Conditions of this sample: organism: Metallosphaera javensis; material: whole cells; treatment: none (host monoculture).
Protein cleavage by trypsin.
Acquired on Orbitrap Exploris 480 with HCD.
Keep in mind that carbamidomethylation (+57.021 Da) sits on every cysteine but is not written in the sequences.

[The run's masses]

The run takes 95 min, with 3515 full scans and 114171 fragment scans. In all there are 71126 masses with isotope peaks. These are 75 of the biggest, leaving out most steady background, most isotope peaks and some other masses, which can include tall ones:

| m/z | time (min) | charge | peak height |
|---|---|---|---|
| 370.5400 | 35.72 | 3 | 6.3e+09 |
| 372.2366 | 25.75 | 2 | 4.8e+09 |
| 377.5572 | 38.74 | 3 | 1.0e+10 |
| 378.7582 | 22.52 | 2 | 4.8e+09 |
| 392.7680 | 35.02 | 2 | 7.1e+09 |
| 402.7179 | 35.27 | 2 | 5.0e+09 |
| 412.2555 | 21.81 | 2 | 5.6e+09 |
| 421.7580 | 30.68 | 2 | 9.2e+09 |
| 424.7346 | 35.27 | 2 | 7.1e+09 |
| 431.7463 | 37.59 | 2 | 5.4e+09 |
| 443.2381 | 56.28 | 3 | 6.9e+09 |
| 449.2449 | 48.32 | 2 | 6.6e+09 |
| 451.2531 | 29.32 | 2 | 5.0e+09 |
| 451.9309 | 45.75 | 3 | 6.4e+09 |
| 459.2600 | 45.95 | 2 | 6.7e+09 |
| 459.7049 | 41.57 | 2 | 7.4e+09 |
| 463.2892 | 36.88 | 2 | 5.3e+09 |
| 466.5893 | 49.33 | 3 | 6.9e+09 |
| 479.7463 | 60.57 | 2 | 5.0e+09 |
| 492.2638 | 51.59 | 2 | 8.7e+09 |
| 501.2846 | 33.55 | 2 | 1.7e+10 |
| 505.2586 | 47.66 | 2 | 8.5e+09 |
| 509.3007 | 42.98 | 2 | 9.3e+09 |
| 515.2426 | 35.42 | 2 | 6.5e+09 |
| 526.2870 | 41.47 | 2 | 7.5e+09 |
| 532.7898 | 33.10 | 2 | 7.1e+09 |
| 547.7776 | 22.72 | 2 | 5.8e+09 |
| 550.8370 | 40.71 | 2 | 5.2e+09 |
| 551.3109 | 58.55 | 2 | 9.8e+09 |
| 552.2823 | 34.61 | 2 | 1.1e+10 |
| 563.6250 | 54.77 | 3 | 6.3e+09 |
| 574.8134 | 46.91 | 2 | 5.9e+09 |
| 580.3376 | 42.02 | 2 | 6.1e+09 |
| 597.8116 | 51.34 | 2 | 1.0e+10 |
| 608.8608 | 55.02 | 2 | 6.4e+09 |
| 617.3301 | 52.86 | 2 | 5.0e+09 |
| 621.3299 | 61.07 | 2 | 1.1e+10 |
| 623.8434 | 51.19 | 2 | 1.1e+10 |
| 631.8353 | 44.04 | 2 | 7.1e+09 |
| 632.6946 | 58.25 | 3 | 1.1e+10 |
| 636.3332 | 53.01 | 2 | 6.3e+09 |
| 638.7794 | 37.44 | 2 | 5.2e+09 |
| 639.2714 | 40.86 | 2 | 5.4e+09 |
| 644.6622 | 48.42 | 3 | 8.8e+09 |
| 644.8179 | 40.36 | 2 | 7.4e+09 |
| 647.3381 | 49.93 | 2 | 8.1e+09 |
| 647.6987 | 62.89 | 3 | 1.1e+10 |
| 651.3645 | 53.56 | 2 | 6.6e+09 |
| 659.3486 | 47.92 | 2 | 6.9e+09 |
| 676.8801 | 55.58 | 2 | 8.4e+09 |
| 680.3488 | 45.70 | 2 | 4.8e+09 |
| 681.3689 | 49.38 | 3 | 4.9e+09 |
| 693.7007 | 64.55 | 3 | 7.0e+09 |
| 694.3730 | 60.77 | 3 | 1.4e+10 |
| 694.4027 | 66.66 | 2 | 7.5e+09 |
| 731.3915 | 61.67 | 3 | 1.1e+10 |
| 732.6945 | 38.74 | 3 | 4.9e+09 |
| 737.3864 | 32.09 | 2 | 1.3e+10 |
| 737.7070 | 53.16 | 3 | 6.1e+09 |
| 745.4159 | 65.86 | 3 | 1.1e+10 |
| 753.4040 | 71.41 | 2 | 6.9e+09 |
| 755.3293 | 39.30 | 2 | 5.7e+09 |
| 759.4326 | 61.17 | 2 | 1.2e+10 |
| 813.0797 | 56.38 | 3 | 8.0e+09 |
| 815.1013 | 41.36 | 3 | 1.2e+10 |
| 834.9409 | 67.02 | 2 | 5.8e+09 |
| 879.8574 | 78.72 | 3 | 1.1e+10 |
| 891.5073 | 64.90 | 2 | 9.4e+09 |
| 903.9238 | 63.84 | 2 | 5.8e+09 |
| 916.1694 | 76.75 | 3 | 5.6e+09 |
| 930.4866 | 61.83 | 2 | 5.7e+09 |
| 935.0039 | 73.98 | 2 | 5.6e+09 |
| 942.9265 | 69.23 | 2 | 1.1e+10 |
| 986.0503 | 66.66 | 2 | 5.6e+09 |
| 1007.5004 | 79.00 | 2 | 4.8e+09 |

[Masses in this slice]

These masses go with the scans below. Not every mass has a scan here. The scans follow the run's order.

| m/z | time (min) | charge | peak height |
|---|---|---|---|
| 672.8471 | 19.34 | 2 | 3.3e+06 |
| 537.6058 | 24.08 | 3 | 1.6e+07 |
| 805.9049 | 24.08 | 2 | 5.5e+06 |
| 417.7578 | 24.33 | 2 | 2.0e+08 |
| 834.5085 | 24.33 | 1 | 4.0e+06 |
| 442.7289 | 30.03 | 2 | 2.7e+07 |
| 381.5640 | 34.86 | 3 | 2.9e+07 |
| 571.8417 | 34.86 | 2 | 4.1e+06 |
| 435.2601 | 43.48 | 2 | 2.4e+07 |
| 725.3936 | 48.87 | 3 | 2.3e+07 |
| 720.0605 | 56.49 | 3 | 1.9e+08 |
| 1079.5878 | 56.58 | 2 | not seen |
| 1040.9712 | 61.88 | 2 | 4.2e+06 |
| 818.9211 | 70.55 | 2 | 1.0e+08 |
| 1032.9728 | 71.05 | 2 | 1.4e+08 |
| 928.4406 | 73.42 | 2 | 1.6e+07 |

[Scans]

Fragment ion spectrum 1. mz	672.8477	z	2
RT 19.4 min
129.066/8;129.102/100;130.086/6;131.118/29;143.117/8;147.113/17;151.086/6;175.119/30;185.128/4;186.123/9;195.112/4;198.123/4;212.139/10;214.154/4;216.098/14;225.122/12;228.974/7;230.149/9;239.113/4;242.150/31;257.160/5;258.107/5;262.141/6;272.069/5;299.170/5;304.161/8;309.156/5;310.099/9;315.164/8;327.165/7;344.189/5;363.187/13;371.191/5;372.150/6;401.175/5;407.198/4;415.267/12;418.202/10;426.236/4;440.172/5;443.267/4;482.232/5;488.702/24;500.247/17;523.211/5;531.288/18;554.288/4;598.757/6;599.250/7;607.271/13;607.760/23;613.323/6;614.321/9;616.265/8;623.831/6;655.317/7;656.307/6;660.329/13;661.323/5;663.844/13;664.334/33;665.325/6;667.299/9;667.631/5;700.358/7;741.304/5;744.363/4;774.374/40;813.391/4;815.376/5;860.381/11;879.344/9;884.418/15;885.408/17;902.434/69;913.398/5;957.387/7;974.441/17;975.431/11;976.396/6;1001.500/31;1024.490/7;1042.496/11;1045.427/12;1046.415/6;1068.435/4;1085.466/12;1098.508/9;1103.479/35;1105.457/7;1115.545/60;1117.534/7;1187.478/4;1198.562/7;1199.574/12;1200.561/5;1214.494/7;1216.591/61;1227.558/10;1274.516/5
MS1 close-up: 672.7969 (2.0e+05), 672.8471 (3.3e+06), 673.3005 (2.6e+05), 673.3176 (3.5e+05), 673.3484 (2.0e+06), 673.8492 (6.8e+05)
Best hit: KTKGWEDEVPR (70%)
Marked peaks: {"y1": 175.119, "b2-H2O": 212.139, "b2": 230.149, "b4": 415.267, "precursor-H2O(2+)": 663.844, "precursor-NH3(2+)": 664.334, "y6": 744.363, "y7-NH3": 913.398, "b8": 974.441, "y9-NH3": 1098.508, "y9": 1115.545, "y10-H2O": 1198.562, "y10-NH3": 1199.574, "y10": 1216.591}

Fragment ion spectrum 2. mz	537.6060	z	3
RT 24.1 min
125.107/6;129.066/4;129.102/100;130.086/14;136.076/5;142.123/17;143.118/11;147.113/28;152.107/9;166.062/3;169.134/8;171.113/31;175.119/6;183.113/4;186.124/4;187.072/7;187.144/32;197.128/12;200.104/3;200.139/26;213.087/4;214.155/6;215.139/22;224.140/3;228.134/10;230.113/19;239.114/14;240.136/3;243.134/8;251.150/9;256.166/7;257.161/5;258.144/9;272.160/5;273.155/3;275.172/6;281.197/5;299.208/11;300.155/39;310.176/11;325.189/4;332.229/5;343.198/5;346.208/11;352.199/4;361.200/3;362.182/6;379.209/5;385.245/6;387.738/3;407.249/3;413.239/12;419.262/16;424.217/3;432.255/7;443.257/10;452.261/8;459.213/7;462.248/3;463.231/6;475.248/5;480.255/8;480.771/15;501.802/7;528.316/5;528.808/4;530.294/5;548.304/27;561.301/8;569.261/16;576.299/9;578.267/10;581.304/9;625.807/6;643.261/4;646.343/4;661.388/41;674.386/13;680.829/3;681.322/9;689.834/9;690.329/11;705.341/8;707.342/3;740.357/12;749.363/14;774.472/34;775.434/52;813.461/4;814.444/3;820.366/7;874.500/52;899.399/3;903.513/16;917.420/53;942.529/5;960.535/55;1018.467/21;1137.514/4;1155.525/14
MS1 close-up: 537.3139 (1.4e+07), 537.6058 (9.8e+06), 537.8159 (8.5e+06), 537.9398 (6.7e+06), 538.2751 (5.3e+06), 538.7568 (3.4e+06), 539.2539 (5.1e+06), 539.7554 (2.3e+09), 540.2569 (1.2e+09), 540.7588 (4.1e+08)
Best hit: LTQIHTPDETEAQK (99%)
Marked peaks: {"y1-H2O": 129.102, "y1-NH3": 130.086, "y1": 147.113, "a2": 187.144, "b2-H2O": 197.128, "b2": 215.139, "y2-H2O": 257.161, "y2-NH3": 258.144, "y2": 275.172, "b3-H2O": 325.189, "b3": 343.198, "y3": 346.208, "int. IHT": 352.199, "int. QIH": 379.209, "y8(2+)": 459.213, "y4": 475.248, "int. TQIH": 480.255, "y10-H2O(2+)": 569.261, "y5": 576.299, "y10(2+)": 578.267, "y11-H2O(2+)": 625.807, "int. PDETEA": 643.261, "y12-H2O(2+)": 689.834, "y12-NH3(2+)": 690.329, "y6": 705.341, "y13-H2O(2+)": 740.357, "y13(2+)": 749.363, "y7": 820.366, "y8": 917.420, "y9": 1018.467, "y10-H2O": 1137.514, "y10": 1155.525}

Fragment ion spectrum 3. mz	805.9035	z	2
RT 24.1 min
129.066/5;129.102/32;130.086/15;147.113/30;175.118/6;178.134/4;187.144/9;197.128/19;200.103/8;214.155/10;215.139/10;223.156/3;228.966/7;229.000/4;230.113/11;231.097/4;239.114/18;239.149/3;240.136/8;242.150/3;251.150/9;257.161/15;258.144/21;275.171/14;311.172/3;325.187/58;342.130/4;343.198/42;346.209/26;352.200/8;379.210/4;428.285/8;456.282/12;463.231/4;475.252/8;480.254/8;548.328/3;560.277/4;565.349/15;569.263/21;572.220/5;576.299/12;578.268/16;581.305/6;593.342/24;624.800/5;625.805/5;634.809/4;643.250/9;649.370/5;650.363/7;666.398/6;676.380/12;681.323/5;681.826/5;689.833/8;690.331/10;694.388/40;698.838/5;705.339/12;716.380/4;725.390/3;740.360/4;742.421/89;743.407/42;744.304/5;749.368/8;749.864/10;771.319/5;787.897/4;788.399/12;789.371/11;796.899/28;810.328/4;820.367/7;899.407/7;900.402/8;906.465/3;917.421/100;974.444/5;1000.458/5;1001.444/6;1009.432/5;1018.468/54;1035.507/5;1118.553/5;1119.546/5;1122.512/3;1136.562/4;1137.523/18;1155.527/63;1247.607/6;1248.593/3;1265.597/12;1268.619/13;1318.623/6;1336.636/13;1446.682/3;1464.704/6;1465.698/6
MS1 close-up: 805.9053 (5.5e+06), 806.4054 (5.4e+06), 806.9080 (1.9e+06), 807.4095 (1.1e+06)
Same neutral mass as scan 2, in a different charge state and at about the same time. Shared peaks include scan 2's y5, y6, y7, y8, y9, y10, y10(2+) and y13(2+).
Best hit: LTQIHTPDETEAQK (99%)
Marked peaks: {"y1-H2O": 129.102, "y1-NH3": 130.086, "y1": 147.113, "a2": 187.144, "b2-H2O": 197.128, "int. AQ": 200.103, "int. QI-CO": 214.155, "b2": 215.139, "int. IH-CO": 223.156, "int. TQ": 230.113, "int. ET": 231.097, "int. HT": 239.114, "int. QI": 242.150, "int. IH": 251.150, "y2-H2O": 257.161, "y2-NH3": 258.144, "y2": 275.171, "b3-H2O": 325.187, "int. PDE": 342.130, "b3": 343.198, "y3": 346.209, "int. IHT": 352.200, "int. QIH": 379.210, "a4": 428.285, "b4": 456.282, "y4": 475.252, "int. TQIH": 480.254, "a5": 565.349, "y10-H2O(2+)": 569.263, "int. PDETE": 572.220, "y5": 576.299, "y10(2+)": 578.268, "b5": 593.342, "y11-H2O(2+)": 625.805, "y11(2+)": 634.809, "a6": 666.398, "b6-H2O": 676.380, "y12-H2O(2+)": 689.833, "y12-NH3(2+)": 690.331, "b6": 694.388, "y12(2+)": 698.838, "y6": 705.339, "y13-H2O(2+)": 740.360, "y13(2+)": 749.368, "y13(2+) 13C": 749.864, "precursor-H2O(2+)": 796.899, "y7": 820.367, "y8-H2O": 899.407, "y8-NH3": 900.402, "b8": 906.465, "y8": 917.421, "y9-H2O": 1000.458, "y9-NH3": 1001.444, "y9": 1018.468, "b9": 1035.507, "b10-H2O": 1118.553, "b10": 1136.562, "y10-H2O": 1137.523, "y10": 1155.527, "b11": 1265.597, "y11": 1268.619, "b12-H2O": 1318.623, "b12": 1336.636, "b13-H2O": 1446.682, "b13": 1464.704, "b13 13C": 1465.698}

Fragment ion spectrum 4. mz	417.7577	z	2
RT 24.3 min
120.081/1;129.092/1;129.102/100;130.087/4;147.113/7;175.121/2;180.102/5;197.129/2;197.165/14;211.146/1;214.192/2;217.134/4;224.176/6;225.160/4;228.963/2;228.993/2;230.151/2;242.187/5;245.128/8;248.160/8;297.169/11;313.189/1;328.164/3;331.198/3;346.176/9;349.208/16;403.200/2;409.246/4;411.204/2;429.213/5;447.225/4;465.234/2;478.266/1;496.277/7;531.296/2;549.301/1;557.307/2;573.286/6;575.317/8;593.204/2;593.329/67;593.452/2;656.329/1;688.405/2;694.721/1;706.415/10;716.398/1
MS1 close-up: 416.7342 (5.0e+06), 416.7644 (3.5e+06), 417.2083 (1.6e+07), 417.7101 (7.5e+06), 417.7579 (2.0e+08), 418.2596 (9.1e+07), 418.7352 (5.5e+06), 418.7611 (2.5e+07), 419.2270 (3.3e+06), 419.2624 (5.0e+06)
Best hit: KLPFTTK (98%)
Marked peaks: {"immonium F": 120.081, "y1-H2O": 129.102, "y1-NH3": 130.087, "y1": 147.113, "int. LP": 211.146, "a2": 214.192, "int. PF-CO": 217.134, "b2-H2O": 224.176, "b2-NH3": 225.160, "y2-H2O": 230.151, "b2": 242.187, "int. PF": 245.128, "y2": 248.160, "y5(2+)": 297.169, "int. PFT-H2O": 328.164, "y3-H2O": 331.198, "int. PFT": 346.176, "y3": 349.208, "precursor-NH3(2+)": 409.246, "int. PFTT": 447.225, "y4-H2O": 478.266, "y4": 496.277, "y5-H2O": 575.317, "y5": 593.329, "b6": 688.405, "y6": 706.415}

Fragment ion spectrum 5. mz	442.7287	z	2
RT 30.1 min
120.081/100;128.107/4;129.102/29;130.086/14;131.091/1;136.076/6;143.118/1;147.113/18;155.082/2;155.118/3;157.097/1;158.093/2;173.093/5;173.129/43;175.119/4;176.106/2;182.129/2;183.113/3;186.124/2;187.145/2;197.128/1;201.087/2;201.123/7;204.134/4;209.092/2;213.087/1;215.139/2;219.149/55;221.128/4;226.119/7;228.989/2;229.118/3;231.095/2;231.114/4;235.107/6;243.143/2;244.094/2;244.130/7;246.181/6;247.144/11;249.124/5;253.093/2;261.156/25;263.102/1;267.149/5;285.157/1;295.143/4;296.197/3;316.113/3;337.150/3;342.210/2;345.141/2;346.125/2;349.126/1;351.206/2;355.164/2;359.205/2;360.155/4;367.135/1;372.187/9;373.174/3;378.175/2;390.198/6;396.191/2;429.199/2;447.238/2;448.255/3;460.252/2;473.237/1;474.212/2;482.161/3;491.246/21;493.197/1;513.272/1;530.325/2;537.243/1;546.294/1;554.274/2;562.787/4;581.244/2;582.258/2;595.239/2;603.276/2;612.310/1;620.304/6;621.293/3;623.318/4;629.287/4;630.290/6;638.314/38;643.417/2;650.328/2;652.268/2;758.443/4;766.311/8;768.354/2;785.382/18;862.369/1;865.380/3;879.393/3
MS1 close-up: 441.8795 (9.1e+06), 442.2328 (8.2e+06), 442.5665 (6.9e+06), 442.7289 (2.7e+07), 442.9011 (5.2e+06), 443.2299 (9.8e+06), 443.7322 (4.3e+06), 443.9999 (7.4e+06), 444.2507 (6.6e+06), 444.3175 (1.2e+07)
Best hit: VFFTENK (99%)
Marked peaks: {"immonium F": 120.081, "y1-H2O": 129.102, "y1-NH3": 130.086, "y1-NH3 13C": 131.091, "y1": 147.113, "int. TE-H2O": 213.087, "a2": 219.149, "int. FT-CO": 221.128, "int. TE": 231.095, "int. FT-H2O": 231.114, "y2-H2O": 243.143, "int. EN": 244.094, "y2-NH3": 244.130, "b2": 247.144, "int. FT": 249.124, "y2": 261.156, "int. FF-CO": 267.149, "int. FF": 295.143, "int. TEN": 345.141, "y3-H2O": 372.187, "y3-NH3": 373.174, "y3": 390.198, "int. FFT": 396.191, "y4-H2O": 473.237, "y4": 491.246, "y5-H2O": 620.304, "y5-NH3": 621.293, "y5": 638.314, "y6-NH3": 768.354, "y6": 785.382}

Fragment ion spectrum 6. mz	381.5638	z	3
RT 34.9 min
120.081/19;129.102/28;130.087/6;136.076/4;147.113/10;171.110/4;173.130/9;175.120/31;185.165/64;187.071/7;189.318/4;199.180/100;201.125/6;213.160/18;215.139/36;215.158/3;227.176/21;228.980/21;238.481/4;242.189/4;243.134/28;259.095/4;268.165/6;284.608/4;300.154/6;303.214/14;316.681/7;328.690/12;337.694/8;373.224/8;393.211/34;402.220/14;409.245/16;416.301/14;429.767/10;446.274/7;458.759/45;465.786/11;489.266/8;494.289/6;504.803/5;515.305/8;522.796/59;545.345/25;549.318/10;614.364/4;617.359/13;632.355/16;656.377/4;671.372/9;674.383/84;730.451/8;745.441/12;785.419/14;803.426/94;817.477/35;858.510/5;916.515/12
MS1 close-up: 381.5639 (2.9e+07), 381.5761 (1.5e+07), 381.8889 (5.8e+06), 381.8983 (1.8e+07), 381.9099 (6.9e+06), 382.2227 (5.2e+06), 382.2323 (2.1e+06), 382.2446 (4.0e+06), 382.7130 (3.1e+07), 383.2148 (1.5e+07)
Best hit: LLLEEEIKR (99%)
Marked peaks: {"y1": 175.120, "a2": 199.180, "int. LE-CO": 215.139, "b2": 227.176, "int. IK": 242.189, "int. LE": 243.134, "int. EE": 259.095, "y2": 303.214, "y5-H2O(2+)": 328.690, "y5(2+)": 337.694, "y6-H2O(2+)": 393.211, "y6(2+)": 402.220, "y3": 416.301, "y7(2+)": 458.759, "y8(2+)": 515.305, "y4": 545.345, "y5-H2O": 656.377, "y5": 674.383, "y6-H2O": 785.419, "y6": 803.426, "y7": 916.515}
Further peaks fit a co-eluting peptide: IVISLKDNIK (3+, m/z 381.58): y1 147.113, b2 213.160, y4 489.266, y5 617.359, y6 730.451, y7 817.477

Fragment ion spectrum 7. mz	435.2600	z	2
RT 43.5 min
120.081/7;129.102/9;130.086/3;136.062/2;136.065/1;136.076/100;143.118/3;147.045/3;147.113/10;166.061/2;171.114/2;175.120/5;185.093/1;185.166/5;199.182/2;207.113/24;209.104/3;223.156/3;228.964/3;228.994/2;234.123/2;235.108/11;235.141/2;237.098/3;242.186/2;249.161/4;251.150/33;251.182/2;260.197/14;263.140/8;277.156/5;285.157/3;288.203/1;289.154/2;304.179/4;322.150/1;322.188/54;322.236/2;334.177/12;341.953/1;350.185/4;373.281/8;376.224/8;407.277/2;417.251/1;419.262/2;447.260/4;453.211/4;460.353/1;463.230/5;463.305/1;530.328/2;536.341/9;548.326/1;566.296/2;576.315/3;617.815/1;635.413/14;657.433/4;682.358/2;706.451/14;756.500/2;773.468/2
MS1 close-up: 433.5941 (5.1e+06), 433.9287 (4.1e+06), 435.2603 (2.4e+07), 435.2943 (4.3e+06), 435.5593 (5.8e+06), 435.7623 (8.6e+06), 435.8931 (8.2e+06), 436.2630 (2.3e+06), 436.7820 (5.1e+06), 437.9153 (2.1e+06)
Best hit: FSVIYIK (95%)
Marked peaks: {"immonium F": 120.081, "y1-H2O": 129.102, "y1-NH3": 130.086, "immonium Y": 136.076, "y1": 147.113, "a2": 207.113, "b2": 235.108, "y2-H2O": 242.186, "int. IY-CO": 249.161, "y2": 260.197, "int. IY": 277.156, "b3": 334.177, "int. VIY": 376.224, "b4": 447.260, "y4": 536.341, "y5": 635.413}

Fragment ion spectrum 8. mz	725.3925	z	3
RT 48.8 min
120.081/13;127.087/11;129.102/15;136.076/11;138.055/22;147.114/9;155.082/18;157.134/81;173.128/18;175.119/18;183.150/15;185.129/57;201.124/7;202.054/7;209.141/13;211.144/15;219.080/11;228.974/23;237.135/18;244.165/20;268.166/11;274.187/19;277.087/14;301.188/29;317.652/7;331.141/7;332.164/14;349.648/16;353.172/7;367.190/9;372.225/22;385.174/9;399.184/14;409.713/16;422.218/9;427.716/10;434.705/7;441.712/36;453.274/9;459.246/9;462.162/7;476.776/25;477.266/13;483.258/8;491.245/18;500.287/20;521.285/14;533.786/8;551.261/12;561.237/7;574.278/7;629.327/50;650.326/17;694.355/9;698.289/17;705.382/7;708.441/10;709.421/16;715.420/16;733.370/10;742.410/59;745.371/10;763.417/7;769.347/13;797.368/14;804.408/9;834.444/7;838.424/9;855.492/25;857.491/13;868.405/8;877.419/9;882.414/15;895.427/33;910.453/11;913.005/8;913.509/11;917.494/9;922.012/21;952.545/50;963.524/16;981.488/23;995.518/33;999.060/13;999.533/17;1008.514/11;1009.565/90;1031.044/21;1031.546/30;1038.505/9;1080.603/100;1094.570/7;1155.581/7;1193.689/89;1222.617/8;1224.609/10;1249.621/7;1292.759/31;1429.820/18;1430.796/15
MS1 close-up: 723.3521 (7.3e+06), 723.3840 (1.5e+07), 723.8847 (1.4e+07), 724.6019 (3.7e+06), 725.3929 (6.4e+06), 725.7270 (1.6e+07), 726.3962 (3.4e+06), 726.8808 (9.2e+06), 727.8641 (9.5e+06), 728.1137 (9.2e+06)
Best hit: LAM(ox)EGQVHVIAGPLLEQAGPK (99%)
Marked peaks: {"int. GP-CO": 127.087, "y1-H2O": 129.102, "y1": 147.114, "int. GP": 155.082, "a2": 157.134, "int. PL-CO": 183.150, "b2": 185.129, "int. VH-CO": 209.141, "int. PL": 211.144, "int. AM(ox)": 219.080, "int. VH": 237.135, "y2": 244.165, "b3-CH4SO": 268.166, "int. M(ox)E": 277.087, "y3": 301.188, "b3": 332.164, "y4": 372.225, "int. GQVH": 422.218, "b8(2+)": 441.712, "int. PLLE": 453.274, "int. M(ox)EGQ": 462.162, "y9(2+)": 476.776, "y5-NH3": 483.258, "b9(2+)": 491.245, "y5": 500.287, "y6": 629.327, "y14(2+)": 715.420, "y7": 742.410, "y8": 855.492, "y17(2+)": 857.491, "b8": 882.414, "y18-H2O(2+)": 913.005, "y18-H2O(2+) 13C": 913.509, "y18(2+)": 922.012, "y9": 952.545, "y19-CH4SO(2+)": 963.524, "b9": 981.488, "y19(2+)": 995.518, "y10": 1009.565, "y20(2+)": 1031.044, "y20(2+) 13C": 1031.546, "y11": 1080.603, "b10": 1094.570, "y12": 1193.689, "b12": 1222.617, "y13": 1292.759, "y14": 1429.820}

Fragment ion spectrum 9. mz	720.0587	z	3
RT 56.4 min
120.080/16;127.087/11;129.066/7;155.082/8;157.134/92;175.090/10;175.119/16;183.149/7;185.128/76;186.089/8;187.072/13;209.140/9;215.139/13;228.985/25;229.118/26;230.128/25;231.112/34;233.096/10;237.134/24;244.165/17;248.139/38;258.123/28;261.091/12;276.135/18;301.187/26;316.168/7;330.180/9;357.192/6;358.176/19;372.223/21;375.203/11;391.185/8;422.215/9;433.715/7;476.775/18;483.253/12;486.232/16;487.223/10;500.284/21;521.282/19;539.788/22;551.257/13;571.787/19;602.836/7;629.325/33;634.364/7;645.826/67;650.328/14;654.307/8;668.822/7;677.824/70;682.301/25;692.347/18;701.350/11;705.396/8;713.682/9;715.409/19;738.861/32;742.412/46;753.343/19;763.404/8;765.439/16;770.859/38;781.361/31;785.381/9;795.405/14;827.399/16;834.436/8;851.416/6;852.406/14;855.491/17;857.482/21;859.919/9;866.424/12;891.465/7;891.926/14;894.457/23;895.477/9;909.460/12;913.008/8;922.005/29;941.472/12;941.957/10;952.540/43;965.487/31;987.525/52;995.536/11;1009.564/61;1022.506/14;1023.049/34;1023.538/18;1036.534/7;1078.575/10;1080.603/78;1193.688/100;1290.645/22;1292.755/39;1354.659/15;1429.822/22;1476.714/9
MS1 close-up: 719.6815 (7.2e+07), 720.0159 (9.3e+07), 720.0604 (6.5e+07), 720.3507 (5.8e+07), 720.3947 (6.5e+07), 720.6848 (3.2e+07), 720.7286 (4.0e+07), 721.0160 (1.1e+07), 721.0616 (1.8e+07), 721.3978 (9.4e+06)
Compared with scan 8, the neutral mass is about 16.00 Da lighter. The peaks in common include that scan's y10, y11, y12, y13, y14, y14(2+), y17(2+) and y18(2+). Shifted by that mass, divided by the ion's charge: that scan's b3 to 316.168, b8 to 866.424, b8(2+) to 433.715, b9 to 965.487, b9(2+) to 483.253.
Best hit: LAMEGQVHVIAGPLLEQAGPK (99%)
Marked peaks: {"int. GP-CO": 127.087, "int. AG": 129.066, "int. GP": 155.082, "a2": 157.134, "b2": 185.128, "int. GQ": 186.089, "int. EG": 187.072, "int. VH-CO": 209.140, "int. ME-CO": 233.096, "int. VH": 237.134, "y2": 244.165, "int. ME": 261.091, "y3": 301.187, "b3": 316.168, "y4": 372.223, "int. GQVH": 422.215, "b8(2+)": 433.715, "y9(2+)": 476.775, "b9(2+)": 483.253, "y5": 500.284, "b10(2+)": 539.788, "y6": 629.325, "y14(2+)": 715.409, "y7": 742.412, "b15(2+)": 765.439, "y8": 855.491, "y17(2+)": 857.482, "b8": 866.424, "y18-H2O(2+)": 913.008, "y18(2+)": 922.005, "y9": 952.540, "b9": 965.487, "y19(2+)": 987.525, "y10": 1009.564, "y20(2+)": 1023.049, "b10": 1078.575, "y11": 1080.603, "y12": 1193.688, "y13": 1292.755, "y14": 1429.822}

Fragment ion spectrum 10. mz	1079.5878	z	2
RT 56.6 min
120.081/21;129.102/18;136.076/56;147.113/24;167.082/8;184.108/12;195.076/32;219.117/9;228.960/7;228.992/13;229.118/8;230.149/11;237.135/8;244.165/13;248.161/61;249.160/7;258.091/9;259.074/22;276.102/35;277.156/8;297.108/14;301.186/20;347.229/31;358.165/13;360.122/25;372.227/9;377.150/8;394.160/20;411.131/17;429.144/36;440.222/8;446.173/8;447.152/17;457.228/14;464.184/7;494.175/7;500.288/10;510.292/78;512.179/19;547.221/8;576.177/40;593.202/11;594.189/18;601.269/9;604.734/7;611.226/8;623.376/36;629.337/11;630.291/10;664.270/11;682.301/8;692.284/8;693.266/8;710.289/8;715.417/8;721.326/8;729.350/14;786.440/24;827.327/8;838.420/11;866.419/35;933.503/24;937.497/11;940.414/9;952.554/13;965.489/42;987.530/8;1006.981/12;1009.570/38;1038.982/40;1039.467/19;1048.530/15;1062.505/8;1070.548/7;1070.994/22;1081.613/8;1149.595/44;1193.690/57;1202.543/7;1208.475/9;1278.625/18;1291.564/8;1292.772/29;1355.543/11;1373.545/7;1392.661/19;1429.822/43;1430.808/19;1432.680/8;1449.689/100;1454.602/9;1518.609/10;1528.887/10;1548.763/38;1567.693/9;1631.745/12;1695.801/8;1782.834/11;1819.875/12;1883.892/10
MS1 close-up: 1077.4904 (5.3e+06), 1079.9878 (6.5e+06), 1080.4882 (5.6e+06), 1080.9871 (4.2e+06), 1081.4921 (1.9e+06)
The same neutral mass as scan 9, in a different charge state and at about the same time. Shared peaks include that scan's y6, y9, y10, y12, y13, y14, y14(2+) and y19(2+).
Best hit: LAMEGQVHVIAGPLLEQAGPK (99%)
Marked peaks: {"y1-H2O": 129.102, "y1": 147.113, "y2": 244.165, "y3": 301.186, "y4": 372.227, "int. MEGQ": 446.173, "y5": 500.288, "y6": 629.337, "b6": 630.291, "y14(2+)": 715.417, "b7": 729.350, "a8": 838.420, "b8": 866.419, "a9": 937.497, "y9": 952.554, "b9": 965.489, "y19(2+)": 987.530, "y10": 1009.570, "b11": 1149.595, "y12": 1193.690, "y13": 1292.772, "y14": 1429.822, "y15": 1528.887}
Further peaks fit a co-eluting peptide: QM(ox)TSM(ox)VGNETDFYLYVTK (2+, m/z 1079.99): y2 248.161, b2 276.102, y3 347.229, b3 377.150, b4 464.184, y4 510.292, y5 623.376, b6 710.289, y6 786.440, y8 1048.530, y10 1278.625, b12 1373.545, y12 1449.689, y13 1548.763, y14 1695.801, y15 1782.834

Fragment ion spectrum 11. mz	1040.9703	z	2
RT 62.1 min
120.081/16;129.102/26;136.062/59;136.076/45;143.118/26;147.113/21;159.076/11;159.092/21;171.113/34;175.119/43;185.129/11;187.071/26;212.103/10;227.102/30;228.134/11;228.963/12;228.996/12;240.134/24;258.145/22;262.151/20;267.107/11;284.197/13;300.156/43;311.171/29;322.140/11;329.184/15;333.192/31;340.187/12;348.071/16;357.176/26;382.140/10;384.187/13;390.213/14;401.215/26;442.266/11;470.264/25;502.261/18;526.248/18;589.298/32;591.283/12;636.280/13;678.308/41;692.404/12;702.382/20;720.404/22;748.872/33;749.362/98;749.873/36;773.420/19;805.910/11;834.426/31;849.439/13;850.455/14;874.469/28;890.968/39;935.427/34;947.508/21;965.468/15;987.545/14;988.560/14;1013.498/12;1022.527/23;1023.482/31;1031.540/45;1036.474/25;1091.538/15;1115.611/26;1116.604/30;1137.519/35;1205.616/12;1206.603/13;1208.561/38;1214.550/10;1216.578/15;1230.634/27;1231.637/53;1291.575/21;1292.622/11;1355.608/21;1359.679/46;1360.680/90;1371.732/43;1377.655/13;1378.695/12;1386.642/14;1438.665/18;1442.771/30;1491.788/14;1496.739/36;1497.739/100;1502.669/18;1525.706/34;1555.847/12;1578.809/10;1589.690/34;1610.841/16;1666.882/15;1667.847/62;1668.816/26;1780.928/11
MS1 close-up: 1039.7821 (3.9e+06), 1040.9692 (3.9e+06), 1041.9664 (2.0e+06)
Best hit: unidentified

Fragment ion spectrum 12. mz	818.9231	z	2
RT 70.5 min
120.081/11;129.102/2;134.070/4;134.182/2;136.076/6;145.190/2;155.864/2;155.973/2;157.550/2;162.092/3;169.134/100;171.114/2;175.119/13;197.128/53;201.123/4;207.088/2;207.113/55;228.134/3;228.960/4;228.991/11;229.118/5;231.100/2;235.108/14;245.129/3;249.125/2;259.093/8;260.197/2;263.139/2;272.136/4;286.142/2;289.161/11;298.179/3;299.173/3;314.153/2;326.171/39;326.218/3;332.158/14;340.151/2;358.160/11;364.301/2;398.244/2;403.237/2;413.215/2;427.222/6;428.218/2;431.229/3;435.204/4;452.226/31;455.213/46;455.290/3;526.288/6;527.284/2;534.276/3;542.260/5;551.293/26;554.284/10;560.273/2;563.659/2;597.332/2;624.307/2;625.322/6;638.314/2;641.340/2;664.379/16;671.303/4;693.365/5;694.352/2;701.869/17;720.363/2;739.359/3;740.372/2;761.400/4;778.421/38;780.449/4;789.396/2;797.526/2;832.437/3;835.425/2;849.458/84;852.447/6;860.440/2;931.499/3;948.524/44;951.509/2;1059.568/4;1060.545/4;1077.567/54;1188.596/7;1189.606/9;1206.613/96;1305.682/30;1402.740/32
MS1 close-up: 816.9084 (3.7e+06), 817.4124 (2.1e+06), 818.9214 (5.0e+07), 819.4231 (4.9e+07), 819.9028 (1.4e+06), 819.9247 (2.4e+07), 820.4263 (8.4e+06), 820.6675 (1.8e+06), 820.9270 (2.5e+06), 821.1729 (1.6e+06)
Best hit: SFPVEEVANLVYNR (99%)
Marked peaks: {"immonium F": 120.081, "immonium Y": 136.076, "int. PV-CO": 169.134, "int. VA": 171.114, "y1": 175.119, "int. PV": 197.128, "int. VE-CO": 201.123, "a2": 207.113, "int. NL": 228.134, "int. VE": 229.118, "int. EE-CO": 231.100, "b2": 235.108, "int. FP": 245.129, "int. EE": 259.093, "int. VY": 263.139, "y2-NH3": 272.136, "y2": 289.161, "int. ANL": 299.173, "b3-H2O": 314.153, "int. PVE": 326.171, "b3": 332.158, "int. VEE-H2O": 340.151, "int. VEE": 358.160, "a4": 403.237, "b4-H2O": 413.215, "b4": 431.229, "y3": 452.226, "int. PVEE": 455.213, "b5-H2O": 542.260, "y4": 551.293, "int. PVEEV": 554.284, "b5": 560.273, "int. PVEEVA": 625.322, "y5": 664.379, "b6-H2O": 671.303, "y12(2+)": 701.869, "y6-NH3": 761.400, "y6": 778.421, "y7-NH3": 832.437, "y7": 849.458, "y8-NH3": 931.499, "y8": 948.524, "y9-H2O": 1059.568, "y9-NH3": 1060.545, "y9": 1077.567, "y10-H2O": 1188.596, "y10-H2O 13C": 1189.606, "y10": 1206.613, "y11": 1305.682, "y12": 1402.740}

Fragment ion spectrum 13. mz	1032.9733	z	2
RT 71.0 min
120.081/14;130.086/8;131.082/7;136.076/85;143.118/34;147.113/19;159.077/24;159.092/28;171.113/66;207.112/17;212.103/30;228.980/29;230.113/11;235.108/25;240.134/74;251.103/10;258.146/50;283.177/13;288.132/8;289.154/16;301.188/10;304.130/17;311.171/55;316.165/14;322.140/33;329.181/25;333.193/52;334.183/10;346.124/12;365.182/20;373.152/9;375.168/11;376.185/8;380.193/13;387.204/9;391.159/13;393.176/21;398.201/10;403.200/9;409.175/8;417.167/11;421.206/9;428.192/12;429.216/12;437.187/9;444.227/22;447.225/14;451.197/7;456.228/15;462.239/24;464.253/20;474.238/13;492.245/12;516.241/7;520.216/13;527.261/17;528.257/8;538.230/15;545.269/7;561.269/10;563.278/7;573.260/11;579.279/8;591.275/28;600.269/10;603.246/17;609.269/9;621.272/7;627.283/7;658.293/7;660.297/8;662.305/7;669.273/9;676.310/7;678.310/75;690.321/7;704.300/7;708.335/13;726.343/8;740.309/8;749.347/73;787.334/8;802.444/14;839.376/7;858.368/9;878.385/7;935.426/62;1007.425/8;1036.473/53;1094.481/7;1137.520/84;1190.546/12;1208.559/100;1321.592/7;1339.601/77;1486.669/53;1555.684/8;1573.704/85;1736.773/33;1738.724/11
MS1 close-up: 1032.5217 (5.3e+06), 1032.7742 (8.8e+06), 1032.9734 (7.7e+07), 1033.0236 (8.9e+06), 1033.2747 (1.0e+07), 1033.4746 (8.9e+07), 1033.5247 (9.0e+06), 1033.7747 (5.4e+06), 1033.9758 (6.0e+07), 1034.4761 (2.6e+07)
Best hit: not identified

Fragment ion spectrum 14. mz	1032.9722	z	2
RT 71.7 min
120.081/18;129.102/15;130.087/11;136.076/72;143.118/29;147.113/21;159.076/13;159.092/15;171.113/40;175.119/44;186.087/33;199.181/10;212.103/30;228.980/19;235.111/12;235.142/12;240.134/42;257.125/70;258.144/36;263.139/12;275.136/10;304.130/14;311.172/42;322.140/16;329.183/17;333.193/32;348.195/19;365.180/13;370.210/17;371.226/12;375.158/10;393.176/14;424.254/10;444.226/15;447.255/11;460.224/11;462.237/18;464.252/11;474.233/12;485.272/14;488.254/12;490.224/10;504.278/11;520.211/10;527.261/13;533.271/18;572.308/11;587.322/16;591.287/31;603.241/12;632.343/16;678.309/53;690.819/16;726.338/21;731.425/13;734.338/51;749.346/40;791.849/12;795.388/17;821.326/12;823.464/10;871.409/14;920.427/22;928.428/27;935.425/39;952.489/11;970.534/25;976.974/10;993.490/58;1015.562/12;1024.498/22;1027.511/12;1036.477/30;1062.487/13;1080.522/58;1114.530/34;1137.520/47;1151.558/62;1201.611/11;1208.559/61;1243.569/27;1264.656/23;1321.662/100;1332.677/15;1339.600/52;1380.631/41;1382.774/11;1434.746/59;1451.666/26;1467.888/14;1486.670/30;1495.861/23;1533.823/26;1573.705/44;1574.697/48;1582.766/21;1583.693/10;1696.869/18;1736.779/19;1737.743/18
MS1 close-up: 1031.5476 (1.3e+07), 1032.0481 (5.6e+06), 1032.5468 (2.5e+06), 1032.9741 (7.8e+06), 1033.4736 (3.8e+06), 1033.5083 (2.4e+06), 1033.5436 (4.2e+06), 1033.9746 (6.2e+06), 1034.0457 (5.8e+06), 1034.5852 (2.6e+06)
Best hit: no reliable match

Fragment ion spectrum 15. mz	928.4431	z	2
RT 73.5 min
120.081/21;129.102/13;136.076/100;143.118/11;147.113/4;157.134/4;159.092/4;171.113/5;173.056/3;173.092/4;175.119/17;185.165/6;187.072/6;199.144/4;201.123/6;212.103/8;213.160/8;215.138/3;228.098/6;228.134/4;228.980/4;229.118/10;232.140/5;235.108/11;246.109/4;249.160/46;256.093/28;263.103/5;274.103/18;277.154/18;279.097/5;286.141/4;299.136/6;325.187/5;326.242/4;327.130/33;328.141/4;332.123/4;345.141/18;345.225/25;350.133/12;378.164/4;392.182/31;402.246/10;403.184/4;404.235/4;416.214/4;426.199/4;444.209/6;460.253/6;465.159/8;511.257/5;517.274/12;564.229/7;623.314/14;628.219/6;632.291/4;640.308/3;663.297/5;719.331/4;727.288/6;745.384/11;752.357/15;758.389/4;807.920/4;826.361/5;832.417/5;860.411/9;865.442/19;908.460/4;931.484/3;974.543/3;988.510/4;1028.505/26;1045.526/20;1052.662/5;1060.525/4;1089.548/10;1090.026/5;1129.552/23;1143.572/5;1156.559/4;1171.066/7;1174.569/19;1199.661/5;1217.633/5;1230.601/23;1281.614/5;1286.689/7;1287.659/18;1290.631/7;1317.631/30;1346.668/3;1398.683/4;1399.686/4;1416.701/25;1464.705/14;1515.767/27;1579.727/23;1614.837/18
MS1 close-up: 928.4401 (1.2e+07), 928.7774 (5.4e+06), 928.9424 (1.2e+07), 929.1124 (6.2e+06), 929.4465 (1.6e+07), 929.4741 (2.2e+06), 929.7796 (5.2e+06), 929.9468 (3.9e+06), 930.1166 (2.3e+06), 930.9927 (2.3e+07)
Best hit: YLDFSTTYLEYDLGR (99%)
Marked peaks: {"immonium F": 120.081, "immonium Y": 136.076, "int. LG-CO": 143.118, "int. LG": 171.113, "y1": 175.119, "int. LD-CO": 201.123, "int. LD": 229.118, "y2": 232.140, "int. FS": 235.108, "a2": 249.160, "int. DF": 263.103, "b2": 277.154, "int. YD": 279.097, "int. DLG": 286.141, "int. DFS-H2O": 332.123, "y3": 345.225, "int. DFS": 350.133, "b3": 392.182, "y4": 460.253, "y5": 623.314, "y6": 752.357, "y7": 865.442, "y8": 1028.505, "y9": 1129.552, "y10": 1230.601, "y11": 1317.631, "y12": 1464.705, "y13": 1579.727}
Further peaks fit a co-eluting peptide: DGTAVYGEYDVVVEIEGKDLDDINR (3+, m/z 928.78): b2 173.056, b3 274.103, b4 345.141, y3 402.246, b5 444.209, y4 517.274, y6 745.384, y7 860.411, y8 988.510, y9 1045.526, y10 1174.569, y11 1287.659, y12 1416.701, y13 1515.767, y14 1614.837

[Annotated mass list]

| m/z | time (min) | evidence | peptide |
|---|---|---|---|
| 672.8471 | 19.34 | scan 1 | KTKGWEDEVPR (uncertain) |
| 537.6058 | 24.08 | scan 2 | LTQIHTPDETEAQK |
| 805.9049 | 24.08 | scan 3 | LTQIHTPDETEAQK |
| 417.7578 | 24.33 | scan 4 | KLPFTTK |
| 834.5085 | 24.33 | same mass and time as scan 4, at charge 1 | KLPFTTK |
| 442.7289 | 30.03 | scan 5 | VFFTENK |
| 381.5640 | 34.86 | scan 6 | LLLEEEIKR |
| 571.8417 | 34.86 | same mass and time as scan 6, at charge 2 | LLLEEEIKR |
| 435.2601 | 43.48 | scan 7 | FSVIYIK |
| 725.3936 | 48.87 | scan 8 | LAM(ox)EGQVHVIAGPLLEQAGPK |
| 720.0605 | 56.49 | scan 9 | LAMEGQVHVIAGPLLEQAGPK |
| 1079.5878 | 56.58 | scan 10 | LAMEGQVHVIAGPLLEQAGPK |
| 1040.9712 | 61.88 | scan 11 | unlabelled |
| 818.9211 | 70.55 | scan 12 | SFPVEEVANLVYNR |
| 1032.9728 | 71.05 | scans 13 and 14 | unlabelled |
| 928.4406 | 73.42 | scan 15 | YLDFSTTYLEYDLGR |